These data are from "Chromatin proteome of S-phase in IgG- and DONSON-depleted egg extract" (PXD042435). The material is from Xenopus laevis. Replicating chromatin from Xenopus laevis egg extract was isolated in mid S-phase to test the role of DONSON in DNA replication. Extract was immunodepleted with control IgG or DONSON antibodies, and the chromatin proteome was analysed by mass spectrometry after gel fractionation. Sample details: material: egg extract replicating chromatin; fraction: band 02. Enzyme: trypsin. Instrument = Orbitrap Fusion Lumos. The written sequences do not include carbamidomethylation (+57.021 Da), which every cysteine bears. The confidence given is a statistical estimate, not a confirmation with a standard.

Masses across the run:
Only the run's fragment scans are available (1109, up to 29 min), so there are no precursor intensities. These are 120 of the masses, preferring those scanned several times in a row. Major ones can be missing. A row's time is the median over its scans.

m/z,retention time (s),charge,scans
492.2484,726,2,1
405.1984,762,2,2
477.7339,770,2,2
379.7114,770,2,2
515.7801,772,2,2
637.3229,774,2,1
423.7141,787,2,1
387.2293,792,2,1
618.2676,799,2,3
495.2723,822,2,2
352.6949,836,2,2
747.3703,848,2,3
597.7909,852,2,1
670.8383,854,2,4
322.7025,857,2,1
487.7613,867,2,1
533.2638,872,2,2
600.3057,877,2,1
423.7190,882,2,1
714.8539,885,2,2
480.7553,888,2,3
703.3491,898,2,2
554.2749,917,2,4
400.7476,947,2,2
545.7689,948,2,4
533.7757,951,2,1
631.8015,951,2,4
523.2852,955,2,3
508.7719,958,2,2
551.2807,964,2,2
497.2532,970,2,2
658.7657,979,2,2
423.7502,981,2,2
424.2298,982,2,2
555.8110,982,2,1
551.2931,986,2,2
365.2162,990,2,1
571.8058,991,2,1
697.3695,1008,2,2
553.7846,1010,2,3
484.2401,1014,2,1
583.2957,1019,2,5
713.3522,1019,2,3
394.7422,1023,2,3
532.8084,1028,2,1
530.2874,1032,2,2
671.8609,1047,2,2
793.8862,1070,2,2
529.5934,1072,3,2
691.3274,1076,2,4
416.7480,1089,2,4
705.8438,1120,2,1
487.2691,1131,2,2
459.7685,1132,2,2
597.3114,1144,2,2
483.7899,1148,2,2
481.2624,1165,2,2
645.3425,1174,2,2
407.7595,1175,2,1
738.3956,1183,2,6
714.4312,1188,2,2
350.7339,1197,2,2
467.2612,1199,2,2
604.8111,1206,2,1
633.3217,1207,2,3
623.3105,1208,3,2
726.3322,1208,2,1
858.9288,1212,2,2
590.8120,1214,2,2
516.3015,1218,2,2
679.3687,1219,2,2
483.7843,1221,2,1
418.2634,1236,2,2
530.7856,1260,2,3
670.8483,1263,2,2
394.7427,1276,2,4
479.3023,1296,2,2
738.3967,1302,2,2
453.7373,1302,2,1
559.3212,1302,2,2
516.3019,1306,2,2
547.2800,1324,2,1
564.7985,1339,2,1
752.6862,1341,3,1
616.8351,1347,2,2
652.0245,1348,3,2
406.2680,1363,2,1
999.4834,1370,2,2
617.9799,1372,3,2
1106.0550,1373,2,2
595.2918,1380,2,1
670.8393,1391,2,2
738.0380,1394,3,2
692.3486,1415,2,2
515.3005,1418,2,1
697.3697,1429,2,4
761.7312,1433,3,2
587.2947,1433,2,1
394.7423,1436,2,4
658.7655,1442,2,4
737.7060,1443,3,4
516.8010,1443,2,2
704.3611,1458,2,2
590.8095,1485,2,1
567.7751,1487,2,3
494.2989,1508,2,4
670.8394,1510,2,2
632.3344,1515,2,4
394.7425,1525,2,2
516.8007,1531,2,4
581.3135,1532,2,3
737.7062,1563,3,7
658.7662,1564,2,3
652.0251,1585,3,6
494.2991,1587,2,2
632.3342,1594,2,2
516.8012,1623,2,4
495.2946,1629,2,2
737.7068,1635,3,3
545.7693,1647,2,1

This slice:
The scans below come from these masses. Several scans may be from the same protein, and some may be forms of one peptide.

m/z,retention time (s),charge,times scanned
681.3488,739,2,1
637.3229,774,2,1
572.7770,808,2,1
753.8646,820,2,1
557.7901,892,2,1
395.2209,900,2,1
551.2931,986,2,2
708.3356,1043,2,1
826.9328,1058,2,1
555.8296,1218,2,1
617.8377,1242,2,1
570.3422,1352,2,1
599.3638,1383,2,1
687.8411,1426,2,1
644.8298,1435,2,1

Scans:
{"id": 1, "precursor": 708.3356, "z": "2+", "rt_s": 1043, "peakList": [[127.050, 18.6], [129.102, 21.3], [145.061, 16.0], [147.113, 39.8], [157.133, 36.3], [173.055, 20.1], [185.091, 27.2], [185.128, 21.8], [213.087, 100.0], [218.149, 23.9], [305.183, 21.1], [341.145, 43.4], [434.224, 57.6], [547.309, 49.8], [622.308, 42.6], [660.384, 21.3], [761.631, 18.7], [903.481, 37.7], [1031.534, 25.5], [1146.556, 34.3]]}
Interpreted peaks:
- internal DP, 213.087
- y4, 434.224
- y5, 547.309
- internal PDQ, 341.145
- y11²⁺, 622.308
- y1, 147.113
- y8, 903.481
- y10, 1146.556
- internal DP-CO, 185.091
- y9, 1031.534
- y2, 218.149
- y6, 660.384
- y1-H2O, 129.102
- y3, 305.183
- b2, 173.055
- a2, 145.061
Sequence: GDPDQNELIESAK
Match probability: 0.99
Source protein: E3 ubiquitin-protein ligase RNF213 isoform X1 (LOC108699444, A0A8J1LJB5)

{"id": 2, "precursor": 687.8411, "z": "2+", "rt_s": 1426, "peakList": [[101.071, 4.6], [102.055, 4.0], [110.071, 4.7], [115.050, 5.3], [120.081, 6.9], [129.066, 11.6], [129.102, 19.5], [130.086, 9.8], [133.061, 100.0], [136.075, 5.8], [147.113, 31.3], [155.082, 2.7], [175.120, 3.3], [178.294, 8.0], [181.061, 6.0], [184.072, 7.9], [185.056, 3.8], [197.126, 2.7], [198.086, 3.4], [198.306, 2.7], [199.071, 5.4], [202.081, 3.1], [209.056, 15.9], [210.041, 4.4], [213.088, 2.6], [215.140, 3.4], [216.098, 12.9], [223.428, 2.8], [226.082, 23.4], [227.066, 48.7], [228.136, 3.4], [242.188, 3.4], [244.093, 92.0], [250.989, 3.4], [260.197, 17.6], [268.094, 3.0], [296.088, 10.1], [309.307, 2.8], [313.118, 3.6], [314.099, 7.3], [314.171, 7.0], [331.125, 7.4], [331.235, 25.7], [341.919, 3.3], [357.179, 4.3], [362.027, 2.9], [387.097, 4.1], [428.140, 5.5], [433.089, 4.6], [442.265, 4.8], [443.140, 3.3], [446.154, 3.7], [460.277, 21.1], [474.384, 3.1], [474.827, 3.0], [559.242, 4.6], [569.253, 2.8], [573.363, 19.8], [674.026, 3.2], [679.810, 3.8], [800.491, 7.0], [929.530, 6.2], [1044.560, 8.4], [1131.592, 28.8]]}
Interpreted peaks:
- b2, 244.093
- b2-NH3, 227.066
- y1, 147.113
- y10, 1131.592
- y3, 331.235
- b2-H2O, 226.082
- y4, 460.277
- y5, 573.363
- y1-H2O, 129.102
- y2, 260.197
- a2, 216.098
- y1-NH3, 130.086
- y9, 1044.560
- b3, 331.125
- b3-NH3, 314.099
- internal LEA, 314.171
- y7, 800.491
- y8, 929.530
- b4-H2O, 428.140
- y4-H2O, 442.265
- Q immonium, 101.071
- internal ENI, 357.179
- E immonium, 102.055
- b4, 446.154
- b3-H2O, 313.118
- y2-H2O, 242.188
- internal NI, 228.136
Sequence: DQSDENILEALK
Match probability: 0.99
Source protein: E3 ubiquitin-protein ligase RNF213 isoform X1 (LOC108699444, A0A8J1LJB5)

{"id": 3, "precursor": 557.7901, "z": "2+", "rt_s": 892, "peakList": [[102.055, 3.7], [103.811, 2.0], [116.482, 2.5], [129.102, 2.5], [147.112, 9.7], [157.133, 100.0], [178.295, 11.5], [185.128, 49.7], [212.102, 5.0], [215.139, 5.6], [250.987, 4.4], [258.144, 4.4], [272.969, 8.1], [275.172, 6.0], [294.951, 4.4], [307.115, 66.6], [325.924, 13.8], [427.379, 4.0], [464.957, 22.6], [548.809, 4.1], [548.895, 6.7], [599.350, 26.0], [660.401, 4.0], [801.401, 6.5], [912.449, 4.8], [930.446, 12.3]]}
Interpreted peaks:
- a2, 157.133
- b2, 185.128
- y5, 599.350
- y8, 930.446
- y1, 147.112
- y7, 801.401
- y2, 275.172
- internal PN, 212.102
- y8-H2O, 912.449
- y2-NH3, 258.144
- E immonium, 102.055
- y1-H2O, 129.102
Sequence: ALESDPNLQK
Match probability: 0.99
Source protein: E3 ubiquitin-protein ligase RNF213 isoform X1 (LOC108699444, A0A8J1LJB5)

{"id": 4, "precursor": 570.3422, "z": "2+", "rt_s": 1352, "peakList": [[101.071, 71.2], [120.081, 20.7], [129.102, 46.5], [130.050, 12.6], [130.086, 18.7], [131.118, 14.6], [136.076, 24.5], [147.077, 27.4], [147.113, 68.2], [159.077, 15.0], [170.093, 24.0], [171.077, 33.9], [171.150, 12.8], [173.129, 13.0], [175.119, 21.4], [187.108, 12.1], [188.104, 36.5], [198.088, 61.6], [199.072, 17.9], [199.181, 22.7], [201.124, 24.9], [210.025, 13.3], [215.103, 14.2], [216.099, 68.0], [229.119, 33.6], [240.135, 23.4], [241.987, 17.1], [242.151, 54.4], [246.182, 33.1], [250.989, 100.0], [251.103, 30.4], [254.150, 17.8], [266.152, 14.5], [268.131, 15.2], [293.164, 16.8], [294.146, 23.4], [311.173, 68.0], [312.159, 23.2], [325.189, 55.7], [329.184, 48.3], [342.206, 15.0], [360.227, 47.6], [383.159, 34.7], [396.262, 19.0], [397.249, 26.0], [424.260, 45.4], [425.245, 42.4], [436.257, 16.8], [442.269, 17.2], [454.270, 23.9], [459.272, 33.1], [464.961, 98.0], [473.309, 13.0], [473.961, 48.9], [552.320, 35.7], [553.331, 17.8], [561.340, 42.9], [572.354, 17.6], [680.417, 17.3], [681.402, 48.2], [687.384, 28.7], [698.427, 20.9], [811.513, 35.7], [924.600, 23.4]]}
Interpreted peaks: -
Sequence: not identified

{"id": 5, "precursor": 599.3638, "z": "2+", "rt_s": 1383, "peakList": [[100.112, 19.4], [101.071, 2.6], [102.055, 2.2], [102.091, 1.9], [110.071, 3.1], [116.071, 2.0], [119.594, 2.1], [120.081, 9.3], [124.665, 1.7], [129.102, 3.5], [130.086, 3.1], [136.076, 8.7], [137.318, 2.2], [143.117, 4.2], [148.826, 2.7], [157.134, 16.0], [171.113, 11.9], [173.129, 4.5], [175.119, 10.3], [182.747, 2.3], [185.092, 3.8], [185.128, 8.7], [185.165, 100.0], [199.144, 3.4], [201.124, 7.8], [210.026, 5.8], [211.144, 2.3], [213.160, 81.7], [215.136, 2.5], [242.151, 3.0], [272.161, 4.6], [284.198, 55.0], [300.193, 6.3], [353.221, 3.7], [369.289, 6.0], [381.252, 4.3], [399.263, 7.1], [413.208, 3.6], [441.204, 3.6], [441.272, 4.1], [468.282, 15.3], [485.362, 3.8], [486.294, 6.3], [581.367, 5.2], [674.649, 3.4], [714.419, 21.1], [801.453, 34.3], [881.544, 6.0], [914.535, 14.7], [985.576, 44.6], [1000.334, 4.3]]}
Interpreted peaks:
- a2, 185.165
- b2, 213.160
- b3, 284.198
- y9, 985.576
- y7, 801.453
- y6, 714.419
- internal AI-CO, 157.134
- y8, 914.535
- internal VA, 171.113
- y1, 175.119
- internal AI, 185.128
- internal IS, 201.124
- b6, 581.367
- internal AIS, 272.161
- internal IS-CO, 173.129
- internal VA-CO, 143.117
- internal SP, 185.092
- E immonium, 102.055
Sequence: IVAISPTVLER
Match probability: 0.99
Source protein: E3 ubiquitin-protein ligase RNF213 isoform X1 (LOC108699444, A0A8J1LJB5)

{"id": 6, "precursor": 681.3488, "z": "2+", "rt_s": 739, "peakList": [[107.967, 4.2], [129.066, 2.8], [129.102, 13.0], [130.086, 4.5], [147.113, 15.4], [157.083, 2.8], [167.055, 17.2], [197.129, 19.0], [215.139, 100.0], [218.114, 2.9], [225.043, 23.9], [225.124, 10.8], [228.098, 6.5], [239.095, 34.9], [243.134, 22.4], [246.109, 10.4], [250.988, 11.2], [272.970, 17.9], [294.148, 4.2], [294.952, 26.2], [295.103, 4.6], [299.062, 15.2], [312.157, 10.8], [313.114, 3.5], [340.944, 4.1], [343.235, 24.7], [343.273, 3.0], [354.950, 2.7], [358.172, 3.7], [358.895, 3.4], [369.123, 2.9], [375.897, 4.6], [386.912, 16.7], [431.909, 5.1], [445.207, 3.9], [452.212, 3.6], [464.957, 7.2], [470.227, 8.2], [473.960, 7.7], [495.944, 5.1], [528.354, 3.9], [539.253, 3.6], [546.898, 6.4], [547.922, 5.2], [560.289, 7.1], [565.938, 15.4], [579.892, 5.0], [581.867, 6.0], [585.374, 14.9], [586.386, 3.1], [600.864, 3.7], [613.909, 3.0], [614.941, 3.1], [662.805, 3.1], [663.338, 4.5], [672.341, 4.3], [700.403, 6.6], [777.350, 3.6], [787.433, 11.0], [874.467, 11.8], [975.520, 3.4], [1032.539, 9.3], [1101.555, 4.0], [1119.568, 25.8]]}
Interpreted peaks:
- a2, 215.139
- y12, 1119.568
- y3, 343.235
- b2, 243.134
- internal PV, 197.129
- y1, 147.113
- y6, 585.374
- y1-H2O, 129.102
- y9, 874.467
- y8, 787.433
- b3-H2O, 312.157
- b2-H2O, 225.124
- internal SGT, 246.109
- y11, 1032.539
- b5-H2O, 470.227
- y12²⁺, 560.289
- y7, 700.403
- internal SGT-H2O, 228.098
- y1-NH3, 130.086
- precursor-H2O²⁺, 672.341
- y12-H2O, 1101.555
- y5, 528.354
- internal N(+0.98)GGK, 358.172
- y10, 975.520
Sequence: EISGTSSN(+0.98)GGKPVK
Match probability: 0.99
Source protein: E3 ubiquitin-protein ligase RNF213 isoform X1 (LOC108699444, A0A8J1LJB5)

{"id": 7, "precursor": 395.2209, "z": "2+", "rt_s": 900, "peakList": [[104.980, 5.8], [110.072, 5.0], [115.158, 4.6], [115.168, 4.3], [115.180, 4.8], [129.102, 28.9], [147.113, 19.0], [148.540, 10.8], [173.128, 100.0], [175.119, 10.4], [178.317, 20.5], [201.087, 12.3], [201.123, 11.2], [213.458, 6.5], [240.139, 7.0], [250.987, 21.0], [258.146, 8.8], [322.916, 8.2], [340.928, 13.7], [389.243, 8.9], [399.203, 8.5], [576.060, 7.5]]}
Interpreted peaks: -
Sequence: unidentified

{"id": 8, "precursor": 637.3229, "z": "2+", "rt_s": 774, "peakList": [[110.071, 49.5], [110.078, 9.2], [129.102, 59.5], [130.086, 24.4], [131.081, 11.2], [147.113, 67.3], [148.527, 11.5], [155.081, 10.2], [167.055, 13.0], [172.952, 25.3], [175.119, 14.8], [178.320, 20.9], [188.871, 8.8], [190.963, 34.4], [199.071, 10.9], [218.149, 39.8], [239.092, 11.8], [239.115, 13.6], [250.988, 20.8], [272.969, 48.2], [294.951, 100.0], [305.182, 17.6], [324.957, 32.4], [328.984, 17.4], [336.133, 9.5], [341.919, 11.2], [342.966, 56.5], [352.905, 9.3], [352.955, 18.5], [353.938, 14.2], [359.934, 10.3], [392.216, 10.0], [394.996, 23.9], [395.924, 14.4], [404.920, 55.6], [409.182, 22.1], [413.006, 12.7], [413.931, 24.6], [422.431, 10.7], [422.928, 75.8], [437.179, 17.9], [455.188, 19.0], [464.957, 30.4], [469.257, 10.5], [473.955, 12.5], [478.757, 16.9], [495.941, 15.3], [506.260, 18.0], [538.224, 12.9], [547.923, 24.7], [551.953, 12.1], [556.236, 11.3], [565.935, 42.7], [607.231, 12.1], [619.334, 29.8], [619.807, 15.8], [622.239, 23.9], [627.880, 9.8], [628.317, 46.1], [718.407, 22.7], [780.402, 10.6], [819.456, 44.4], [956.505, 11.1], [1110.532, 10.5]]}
Interpreted peaks:
- y1, 147.113
- y1-H2O, 129.102
- H immonium, 110.071
- precursor-H2O²⁺, 628.317
- y8, 819.456
- y2, 218.149
- y6, 619.334
- y1-NH3, 130.086
- y7, 718.407
- b4, 455.188
- y5, 506.260
- b4-H2O, 437.179
- y3, 305.182
- y9²⁺, 478.757
- b5-H2O, 538.224
- b5, 556.236
- y9, 956.505
- b2-H2O, 199.071
- y4, 392.216
Sequence: ESTHTVLNSSAK
Match probability: 0.99
Source protein: Replication timing regulatory factor 1 S homeolog (rif1.S, I6N3H5)

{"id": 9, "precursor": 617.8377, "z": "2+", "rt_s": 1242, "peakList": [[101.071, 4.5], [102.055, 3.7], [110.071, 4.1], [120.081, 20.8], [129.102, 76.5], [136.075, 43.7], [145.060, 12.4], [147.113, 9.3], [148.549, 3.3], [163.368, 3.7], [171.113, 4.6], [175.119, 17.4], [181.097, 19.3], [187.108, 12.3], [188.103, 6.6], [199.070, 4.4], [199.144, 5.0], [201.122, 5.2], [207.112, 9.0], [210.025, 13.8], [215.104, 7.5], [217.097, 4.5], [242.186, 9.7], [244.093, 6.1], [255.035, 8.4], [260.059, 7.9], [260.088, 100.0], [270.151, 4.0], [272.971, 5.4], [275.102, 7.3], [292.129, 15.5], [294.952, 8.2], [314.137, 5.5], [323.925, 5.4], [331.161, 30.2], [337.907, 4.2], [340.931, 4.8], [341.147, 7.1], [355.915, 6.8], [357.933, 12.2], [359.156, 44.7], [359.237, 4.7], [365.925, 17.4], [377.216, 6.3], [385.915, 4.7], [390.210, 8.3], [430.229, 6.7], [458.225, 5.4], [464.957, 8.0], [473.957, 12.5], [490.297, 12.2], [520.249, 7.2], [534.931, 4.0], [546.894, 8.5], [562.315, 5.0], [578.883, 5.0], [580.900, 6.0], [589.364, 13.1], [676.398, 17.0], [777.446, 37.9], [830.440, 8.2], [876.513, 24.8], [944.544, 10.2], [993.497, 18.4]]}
Interpreted peaks: -
Sequence: unidentified

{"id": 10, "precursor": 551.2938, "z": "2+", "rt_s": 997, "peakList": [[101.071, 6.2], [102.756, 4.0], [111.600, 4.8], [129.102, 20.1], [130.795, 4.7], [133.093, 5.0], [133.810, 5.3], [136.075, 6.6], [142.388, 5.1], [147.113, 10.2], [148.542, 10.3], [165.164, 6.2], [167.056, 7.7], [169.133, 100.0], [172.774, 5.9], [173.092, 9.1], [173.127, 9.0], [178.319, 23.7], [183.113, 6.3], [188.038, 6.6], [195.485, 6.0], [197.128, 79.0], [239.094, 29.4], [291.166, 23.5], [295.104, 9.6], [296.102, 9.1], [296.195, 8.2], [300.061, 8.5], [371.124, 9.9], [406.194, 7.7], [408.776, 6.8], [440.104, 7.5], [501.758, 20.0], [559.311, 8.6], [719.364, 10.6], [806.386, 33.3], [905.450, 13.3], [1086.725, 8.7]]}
Interpreted peaks:
- a2, 169.133
- b2, 197.128
- y8, 806.386
- y3, 291.166
- y1-H2O, 129.102
- y10²⁺, 501.758
- y9, 905.450
- y1, 147.113
- b3, 296.195
- y4, 406.194
Sequence: VPVSDVVDGSK
Match probability: 0.99
Source protein: Filamin-A isoform X1 (LOC108699999, A0A8J1LP05)

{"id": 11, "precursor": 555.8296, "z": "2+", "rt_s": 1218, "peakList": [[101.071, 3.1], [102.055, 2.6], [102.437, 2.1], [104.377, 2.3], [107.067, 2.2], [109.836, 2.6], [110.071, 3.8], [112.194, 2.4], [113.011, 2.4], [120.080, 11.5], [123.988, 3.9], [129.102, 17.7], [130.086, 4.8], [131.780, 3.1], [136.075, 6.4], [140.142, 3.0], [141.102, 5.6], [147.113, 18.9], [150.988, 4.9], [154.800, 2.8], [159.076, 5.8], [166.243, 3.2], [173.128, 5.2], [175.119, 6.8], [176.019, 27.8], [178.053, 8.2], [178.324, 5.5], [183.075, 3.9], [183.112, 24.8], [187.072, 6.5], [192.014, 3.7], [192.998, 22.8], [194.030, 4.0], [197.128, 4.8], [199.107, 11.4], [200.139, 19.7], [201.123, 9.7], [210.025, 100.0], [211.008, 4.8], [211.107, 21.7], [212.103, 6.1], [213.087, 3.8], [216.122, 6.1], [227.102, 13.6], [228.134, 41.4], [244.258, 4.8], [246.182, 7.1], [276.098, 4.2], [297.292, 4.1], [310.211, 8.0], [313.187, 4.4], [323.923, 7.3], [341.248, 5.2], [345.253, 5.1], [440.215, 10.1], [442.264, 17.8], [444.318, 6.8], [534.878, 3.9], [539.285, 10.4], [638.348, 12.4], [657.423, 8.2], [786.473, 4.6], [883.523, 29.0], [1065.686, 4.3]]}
Interpreted peaks:
- b2, 228.134
- y8, 883.523
- b2-NH3, 211.107
- a2, 200.139
- y1, 147.113
- y8²⁺, 442.264
- y1-H2O, 129.102
- internal PENVVV, 638.348
- internal PENVV, 539.285
- internal PENV, 440.215
- y6, 657.423
- y2, 246.182
- y4, 444.318
- y3, 345.253
- y1-NH3, 130.086
- y7, 786.473
- internal NVV, 313.187
- E immonium, 102.055
Sequence: INPENVVVVK
Match probability: 0.98
Source protein: E3 ubiquitin-protein ligase RNF213 isoform X1 (LOC108699444, A0A8J1LJB5)

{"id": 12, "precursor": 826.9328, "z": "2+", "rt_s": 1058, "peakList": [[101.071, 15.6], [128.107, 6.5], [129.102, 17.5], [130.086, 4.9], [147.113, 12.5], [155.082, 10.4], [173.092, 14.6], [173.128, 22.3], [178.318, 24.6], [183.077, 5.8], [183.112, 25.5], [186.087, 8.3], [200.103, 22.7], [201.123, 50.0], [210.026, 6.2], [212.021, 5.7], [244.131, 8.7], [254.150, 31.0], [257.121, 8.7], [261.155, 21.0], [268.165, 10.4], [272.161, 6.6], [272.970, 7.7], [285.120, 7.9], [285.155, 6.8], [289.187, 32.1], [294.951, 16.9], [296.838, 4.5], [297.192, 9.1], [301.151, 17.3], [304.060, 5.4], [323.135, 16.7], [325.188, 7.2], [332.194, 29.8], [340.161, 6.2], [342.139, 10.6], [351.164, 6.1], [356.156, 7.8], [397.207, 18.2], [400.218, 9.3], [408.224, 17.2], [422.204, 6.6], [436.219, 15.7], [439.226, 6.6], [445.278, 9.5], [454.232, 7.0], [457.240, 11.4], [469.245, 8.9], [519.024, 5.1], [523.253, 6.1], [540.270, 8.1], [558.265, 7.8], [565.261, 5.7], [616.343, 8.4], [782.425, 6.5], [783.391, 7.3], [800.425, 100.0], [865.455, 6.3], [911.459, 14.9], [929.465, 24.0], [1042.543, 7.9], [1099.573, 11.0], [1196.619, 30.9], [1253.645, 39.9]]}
Interpreted peaks:
- y8, 800.425
- b2, 201.123
- y13, 1253.645
- b3-H2O, 254.150
- y12, 1196.619
- y3, 332.194
- b2-H2O, 183.112
- y9, 929.465
- internal AQ, 200.103
- a2, 173.128
- y2, 261.155
- internal PGLE, 397.207
- y1-H2O, 129.102
- internal TAQ, 301.151
- Q immonium, 101.071
- y9-H2O, 911.459
- internal TA, 173.092
- y1, 147.113
- b5, 457.240
- y11, 1099.573
- internal PGL, 268.165
- internal GP, 155.082
- y4, 445.278
- b4, 400.218
- y2-NH3, 244.131
- y6, 616.343
- internal QG, 186.087
- y10, 1042.543
- internal PSGN, 356.156
- y8-NH3, 783.391
- internal GPGL, 325.188
- internal GNI, 285.155
- b5-H2O, 439.226
- b3, 272.161
- y8-H2O, 782.425
- internal QGPG, 340.161
- y1-NH3, 130.086
Sequence: VTAQGPGLEPSGNIANK
Match probability: 0.99
Source protein: Filamin-A isoform X1 (LOC108699999, A0A8J1LP05)

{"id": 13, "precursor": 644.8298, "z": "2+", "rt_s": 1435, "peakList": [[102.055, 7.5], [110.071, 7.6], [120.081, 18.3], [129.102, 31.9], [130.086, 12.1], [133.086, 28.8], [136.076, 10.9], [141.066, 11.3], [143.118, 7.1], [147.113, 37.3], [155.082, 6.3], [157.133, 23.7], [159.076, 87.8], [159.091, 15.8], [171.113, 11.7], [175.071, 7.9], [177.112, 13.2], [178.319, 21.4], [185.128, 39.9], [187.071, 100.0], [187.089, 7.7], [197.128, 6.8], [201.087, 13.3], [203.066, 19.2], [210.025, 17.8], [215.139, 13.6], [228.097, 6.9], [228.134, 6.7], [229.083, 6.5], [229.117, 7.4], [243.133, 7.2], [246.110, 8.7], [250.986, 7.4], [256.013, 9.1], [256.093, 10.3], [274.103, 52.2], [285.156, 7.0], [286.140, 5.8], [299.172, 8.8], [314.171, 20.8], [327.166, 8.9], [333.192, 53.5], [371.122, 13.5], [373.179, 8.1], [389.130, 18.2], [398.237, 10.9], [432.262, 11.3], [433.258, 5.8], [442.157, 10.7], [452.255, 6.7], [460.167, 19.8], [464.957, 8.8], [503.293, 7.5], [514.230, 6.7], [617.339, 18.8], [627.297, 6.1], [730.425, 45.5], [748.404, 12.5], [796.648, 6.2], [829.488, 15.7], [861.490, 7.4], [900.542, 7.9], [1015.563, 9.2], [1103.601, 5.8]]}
Interpreted peaks:
- b2, 187.071
- a2, 159.076
- y2, 333.192
- b3, 274.103
- y6, 730.425
- y1, 147.113
- y1-H2O, 129.102
- b5, 460.167
- internal SD, 203.066
- y5, 617.339
- b4, 389.130
- W immonium, 159.091
- y7, 829.488
- b4-H2O, 371.122
- y1-NH3, 130.086
- internal AV, 171.113
- y3, 432.262
- internal AVLN, 398.237
- b5-H2O, 442.157
- b3-H2O, 256.093
- y9, 1015.563
- internal LNA, 299.172
- a3, 246.110
- y8, 900.542
- internal SD-CO, 175.071
- y4, 503.293
- internal AV-CO, 143.118
- internal NAV, 285.156
- internal LN, 228.134
- internal DAV, 286.140
Sequence: DASDAVLNAVWK
Match probability: 0.99
Source protein: Replication timing regulatory factor 1 S homeolog (rif1.S, I6N3H5)

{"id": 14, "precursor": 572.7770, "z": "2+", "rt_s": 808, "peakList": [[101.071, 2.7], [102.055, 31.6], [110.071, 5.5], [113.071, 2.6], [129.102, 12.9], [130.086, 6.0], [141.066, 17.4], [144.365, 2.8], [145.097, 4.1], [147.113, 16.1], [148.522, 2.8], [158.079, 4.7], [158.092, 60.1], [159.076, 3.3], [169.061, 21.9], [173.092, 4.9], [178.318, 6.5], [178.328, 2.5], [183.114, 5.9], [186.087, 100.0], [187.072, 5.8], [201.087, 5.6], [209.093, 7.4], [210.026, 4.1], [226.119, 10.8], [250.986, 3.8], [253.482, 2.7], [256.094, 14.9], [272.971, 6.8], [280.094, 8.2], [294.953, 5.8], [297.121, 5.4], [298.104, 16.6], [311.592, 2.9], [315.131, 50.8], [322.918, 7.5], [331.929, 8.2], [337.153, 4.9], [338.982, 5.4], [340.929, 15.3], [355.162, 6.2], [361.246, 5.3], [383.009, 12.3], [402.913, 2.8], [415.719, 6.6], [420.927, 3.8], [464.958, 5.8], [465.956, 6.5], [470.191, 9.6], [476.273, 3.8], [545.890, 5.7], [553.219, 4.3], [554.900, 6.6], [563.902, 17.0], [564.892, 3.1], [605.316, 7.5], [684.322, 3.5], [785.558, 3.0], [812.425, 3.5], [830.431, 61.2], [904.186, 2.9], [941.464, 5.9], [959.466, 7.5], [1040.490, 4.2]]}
Interpreted peaks:
- b2, 186.087
- y7, 830.431
- a2, 158.092
- b3, 315.131
- E immonium, 102.055
- b2-NH3, 169.061
- b3-NH3, 298.104
- y1, 147.113
- y1-H2O, 129.102
- internal PQ, 226.119
- internal PQED, 470.191
- y5, 605.316
- y8, 959.466
- y7²⁺, 415.719
- internal EPQ, 355.162
- y1-NH3, 130.086
- y8-H2O, 941.464
- internal AE, 201.087
- b3-H2O, 297.121
- y3, 361.246
- internal EPQ-H2O, 337.153
- internal AE-CO, 173.092
- y4, 476.273
- internal PQEDTI, 684.322
- y7-H2O, 812.425
- Q immonium, 101.071
Sequence: NAEPQEDTIK
Match probability: 0.99
Source protein: Replication timing regulatory factor 1 S homeolog (rif1.S, I6N3H5)

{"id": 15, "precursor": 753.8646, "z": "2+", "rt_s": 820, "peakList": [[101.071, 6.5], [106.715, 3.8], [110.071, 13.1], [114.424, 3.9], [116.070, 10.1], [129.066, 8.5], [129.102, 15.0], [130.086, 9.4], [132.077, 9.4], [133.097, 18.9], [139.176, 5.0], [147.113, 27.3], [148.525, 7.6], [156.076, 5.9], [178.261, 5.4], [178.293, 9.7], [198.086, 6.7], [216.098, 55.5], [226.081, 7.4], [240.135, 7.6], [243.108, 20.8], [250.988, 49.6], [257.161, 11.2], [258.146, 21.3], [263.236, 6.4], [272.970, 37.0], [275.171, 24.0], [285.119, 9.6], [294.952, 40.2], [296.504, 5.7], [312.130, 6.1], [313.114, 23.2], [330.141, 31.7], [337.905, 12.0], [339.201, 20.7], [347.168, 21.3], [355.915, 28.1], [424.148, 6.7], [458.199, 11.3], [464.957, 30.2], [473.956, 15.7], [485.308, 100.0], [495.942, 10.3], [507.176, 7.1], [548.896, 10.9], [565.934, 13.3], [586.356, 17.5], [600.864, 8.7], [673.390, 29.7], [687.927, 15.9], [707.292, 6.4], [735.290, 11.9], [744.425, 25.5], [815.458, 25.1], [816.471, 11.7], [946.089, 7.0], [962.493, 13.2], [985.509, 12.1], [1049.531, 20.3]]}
Interpreted peaks:
- y4, 485.308
- b2, 216.098
- b3, 330.141
- y6, 673.390
- y1, 147.113
- y7, 744.425
- y8, 815.458
- y2, 275.171
- b3-NH3, 313.114
- y2-NH3, 258.146
- internal NQ, 243.108
- internal PLQ, 339.201
- y10, 1049.531
- y5, 586.356
- y1-H2O, 129.102
- y9, 962.493
- b4, 458.199
- y2-H2O, 257.161
- y1-NH3, 130.086
- b2-H2O, 198.086
- Q immonium, 101.071
- b3-H2O, 312.130
Sequence: TNNQSM(+15.99)AASTPLQK
Match probability: 0.99
Source protein: Replication timing regulatory factor 1 S homeolog (rif1.S, I6N3H5)

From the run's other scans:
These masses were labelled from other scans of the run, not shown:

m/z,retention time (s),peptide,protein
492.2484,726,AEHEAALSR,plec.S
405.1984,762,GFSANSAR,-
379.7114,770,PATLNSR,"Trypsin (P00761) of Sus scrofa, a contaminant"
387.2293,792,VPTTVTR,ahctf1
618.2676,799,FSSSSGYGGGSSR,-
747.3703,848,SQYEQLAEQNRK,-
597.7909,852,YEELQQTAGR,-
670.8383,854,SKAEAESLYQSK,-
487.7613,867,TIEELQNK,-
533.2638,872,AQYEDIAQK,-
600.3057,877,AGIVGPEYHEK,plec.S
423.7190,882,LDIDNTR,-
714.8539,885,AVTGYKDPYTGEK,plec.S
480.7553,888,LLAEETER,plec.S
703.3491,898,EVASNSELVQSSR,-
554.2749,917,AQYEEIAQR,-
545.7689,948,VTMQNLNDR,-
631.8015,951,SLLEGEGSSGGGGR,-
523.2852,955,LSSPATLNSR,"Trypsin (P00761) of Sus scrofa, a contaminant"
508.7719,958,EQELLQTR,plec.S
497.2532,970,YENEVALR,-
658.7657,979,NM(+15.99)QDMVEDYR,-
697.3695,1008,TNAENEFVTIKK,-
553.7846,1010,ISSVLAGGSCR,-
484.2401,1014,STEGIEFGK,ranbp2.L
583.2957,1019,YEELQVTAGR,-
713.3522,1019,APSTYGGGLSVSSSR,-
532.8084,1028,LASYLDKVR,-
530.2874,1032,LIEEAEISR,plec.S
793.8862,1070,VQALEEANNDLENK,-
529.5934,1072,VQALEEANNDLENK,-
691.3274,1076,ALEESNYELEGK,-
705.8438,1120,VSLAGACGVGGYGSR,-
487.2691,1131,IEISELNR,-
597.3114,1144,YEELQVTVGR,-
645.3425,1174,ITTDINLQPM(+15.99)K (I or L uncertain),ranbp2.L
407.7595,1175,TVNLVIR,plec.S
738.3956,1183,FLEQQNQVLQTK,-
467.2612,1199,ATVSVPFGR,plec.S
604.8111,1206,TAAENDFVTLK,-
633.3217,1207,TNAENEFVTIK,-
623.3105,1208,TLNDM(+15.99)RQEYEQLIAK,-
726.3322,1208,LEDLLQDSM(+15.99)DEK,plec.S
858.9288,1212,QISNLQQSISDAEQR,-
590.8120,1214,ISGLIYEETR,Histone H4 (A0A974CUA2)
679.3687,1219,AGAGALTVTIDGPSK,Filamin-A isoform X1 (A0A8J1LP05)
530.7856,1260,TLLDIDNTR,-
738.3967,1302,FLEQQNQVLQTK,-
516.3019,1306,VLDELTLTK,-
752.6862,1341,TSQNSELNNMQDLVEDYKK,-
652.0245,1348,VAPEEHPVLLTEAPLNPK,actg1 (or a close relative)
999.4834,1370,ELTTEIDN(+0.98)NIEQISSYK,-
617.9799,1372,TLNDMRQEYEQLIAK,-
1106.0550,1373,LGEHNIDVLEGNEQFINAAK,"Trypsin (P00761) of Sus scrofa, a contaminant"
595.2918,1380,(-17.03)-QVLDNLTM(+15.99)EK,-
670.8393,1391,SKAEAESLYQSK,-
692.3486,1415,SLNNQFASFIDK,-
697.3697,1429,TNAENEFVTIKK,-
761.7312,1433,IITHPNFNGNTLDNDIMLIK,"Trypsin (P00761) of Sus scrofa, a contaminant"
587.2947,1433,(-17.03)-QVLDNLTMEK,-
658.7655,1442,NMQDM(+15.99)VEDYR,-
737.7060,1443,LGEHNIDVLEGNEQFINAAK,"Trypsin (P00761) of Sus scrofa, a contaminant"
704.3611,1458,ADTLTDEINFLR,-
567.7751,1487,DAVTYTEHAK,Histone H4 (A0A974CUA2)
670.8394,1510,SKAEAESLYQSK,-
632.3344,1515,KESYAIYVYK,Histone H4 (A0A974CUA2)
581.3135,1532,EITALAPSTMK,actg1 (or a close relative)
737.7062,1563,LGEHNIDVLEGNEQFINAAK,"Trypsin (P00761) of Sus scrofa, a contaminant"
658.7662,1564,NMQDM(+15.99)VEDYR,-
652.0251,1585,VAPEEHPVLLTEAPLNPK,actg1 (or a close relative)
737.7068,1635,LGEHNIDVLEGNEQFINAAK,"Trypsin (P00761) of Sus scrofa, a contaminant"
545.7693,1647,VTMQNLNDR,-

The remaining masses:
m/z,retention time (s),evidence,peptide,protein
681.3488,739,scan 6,EISGTSSN(+0.98)GGKPVK,E3 ubiquitin-protein ligase RNF213 isoform X1 (A0A8J1LJB5)
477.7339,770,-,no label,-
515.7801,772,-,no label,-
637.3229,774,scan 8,ESTHTVLNSSAK,rif1.S
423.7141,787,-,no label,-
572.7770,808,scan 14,NAEPQEDTIK,rif1.S
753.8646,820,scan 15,TNNQSM(+15.99)AASTPLQK,rif1.S
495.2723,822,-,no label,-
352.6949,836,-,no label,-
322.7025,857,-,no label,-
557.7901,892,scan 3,ALESDPNLQK,E3 ubiquitin-protein ligase RNF213 isoform X1 (A0A8J1LJB5)
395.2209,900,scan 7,no label,-
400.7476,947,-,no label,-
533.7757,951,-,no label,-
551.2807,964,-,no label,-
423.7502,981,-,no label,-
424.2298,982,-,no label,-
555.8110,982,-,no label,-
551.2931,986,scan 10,VPVSDVVDGSK,Filamin-A isoform X1 (A0A8J1LP05)
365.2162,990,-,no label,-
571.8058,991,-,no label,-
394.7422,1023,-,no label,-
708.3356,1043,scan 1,GDPDQNELIESAK,E3 ubiquitin-protein ligase RNF213 isoform X1 (A0A8J1LJB5)
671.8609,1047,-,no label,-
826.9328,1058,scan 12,VTAQGPGLEPSGNIANK,Filamin-A isoform X1 (A0A8J1LP05)
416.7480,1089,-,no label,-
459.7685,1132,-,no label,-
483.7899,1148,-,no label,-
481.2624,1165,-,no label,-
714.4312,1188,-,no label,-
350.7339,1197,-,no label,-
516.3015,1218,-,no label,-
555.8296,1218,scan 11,INPENVVVVK,E3 ubiquitin-protein ligase RNF213 isoform X1 (A0A8J1LJB5)
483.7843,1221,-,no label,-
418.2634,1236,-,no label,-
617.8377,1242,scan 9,no label,-
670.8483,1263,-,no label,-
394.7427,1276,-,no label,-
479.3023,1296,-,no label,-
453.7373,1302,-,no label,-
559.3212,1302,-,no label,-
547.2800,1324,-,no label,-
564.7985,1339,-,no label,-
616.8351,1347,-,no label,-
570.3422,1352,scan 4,no label,-
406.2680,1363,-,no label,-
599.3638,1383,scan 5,IVAISPTVLER,E3 ubiquitin-protein ligase RNF213 isoform X1 (A0A8J1LJB5)
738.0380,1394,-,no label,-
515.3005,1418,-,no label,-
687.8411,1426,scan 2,DQSDENILEALK,E3 ubiquitin-protein ligase RNF213 isoform X1 (A0A8J1LJB5)
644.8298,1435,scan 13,DASDAVLNAVWK,rif1.S
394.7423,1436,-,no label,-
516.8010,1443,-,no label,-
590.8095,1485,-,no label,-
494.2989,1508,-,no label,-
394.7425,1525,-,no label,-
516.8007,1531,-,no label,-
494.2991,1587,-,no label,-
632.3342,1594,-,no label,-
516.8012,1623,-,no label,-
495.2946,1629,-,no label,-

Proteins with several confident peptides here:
- Scans 1, 2, 3, 5, 6 and 11: 6 peptides of E3 ubiquitin-protein ligase RNF213 isoform X1 (LOC108699444, A0A8J1LJB5). These scans cover residues 559-572, 599-608, 1680-1689, 3076-3088, 3957-3967 and 5098-5109 of its 5243 residues.
- Scans 8, 13, 14 and 15: 4 peptides of Replication timing regulatory factor 1 S homeolog (rif1.S, I6N3H5). These scans cover residues 385-398, 491-502, 1634-1645 and 1747-1756 of its 2327 residues.
- Scans 10 and 12: 2 peptides of Filamin-A isoform X1 (LOC108699999, A0A8J1LP05). These scans cover residues 382-398 and 1439-1449 of its 2644 residues.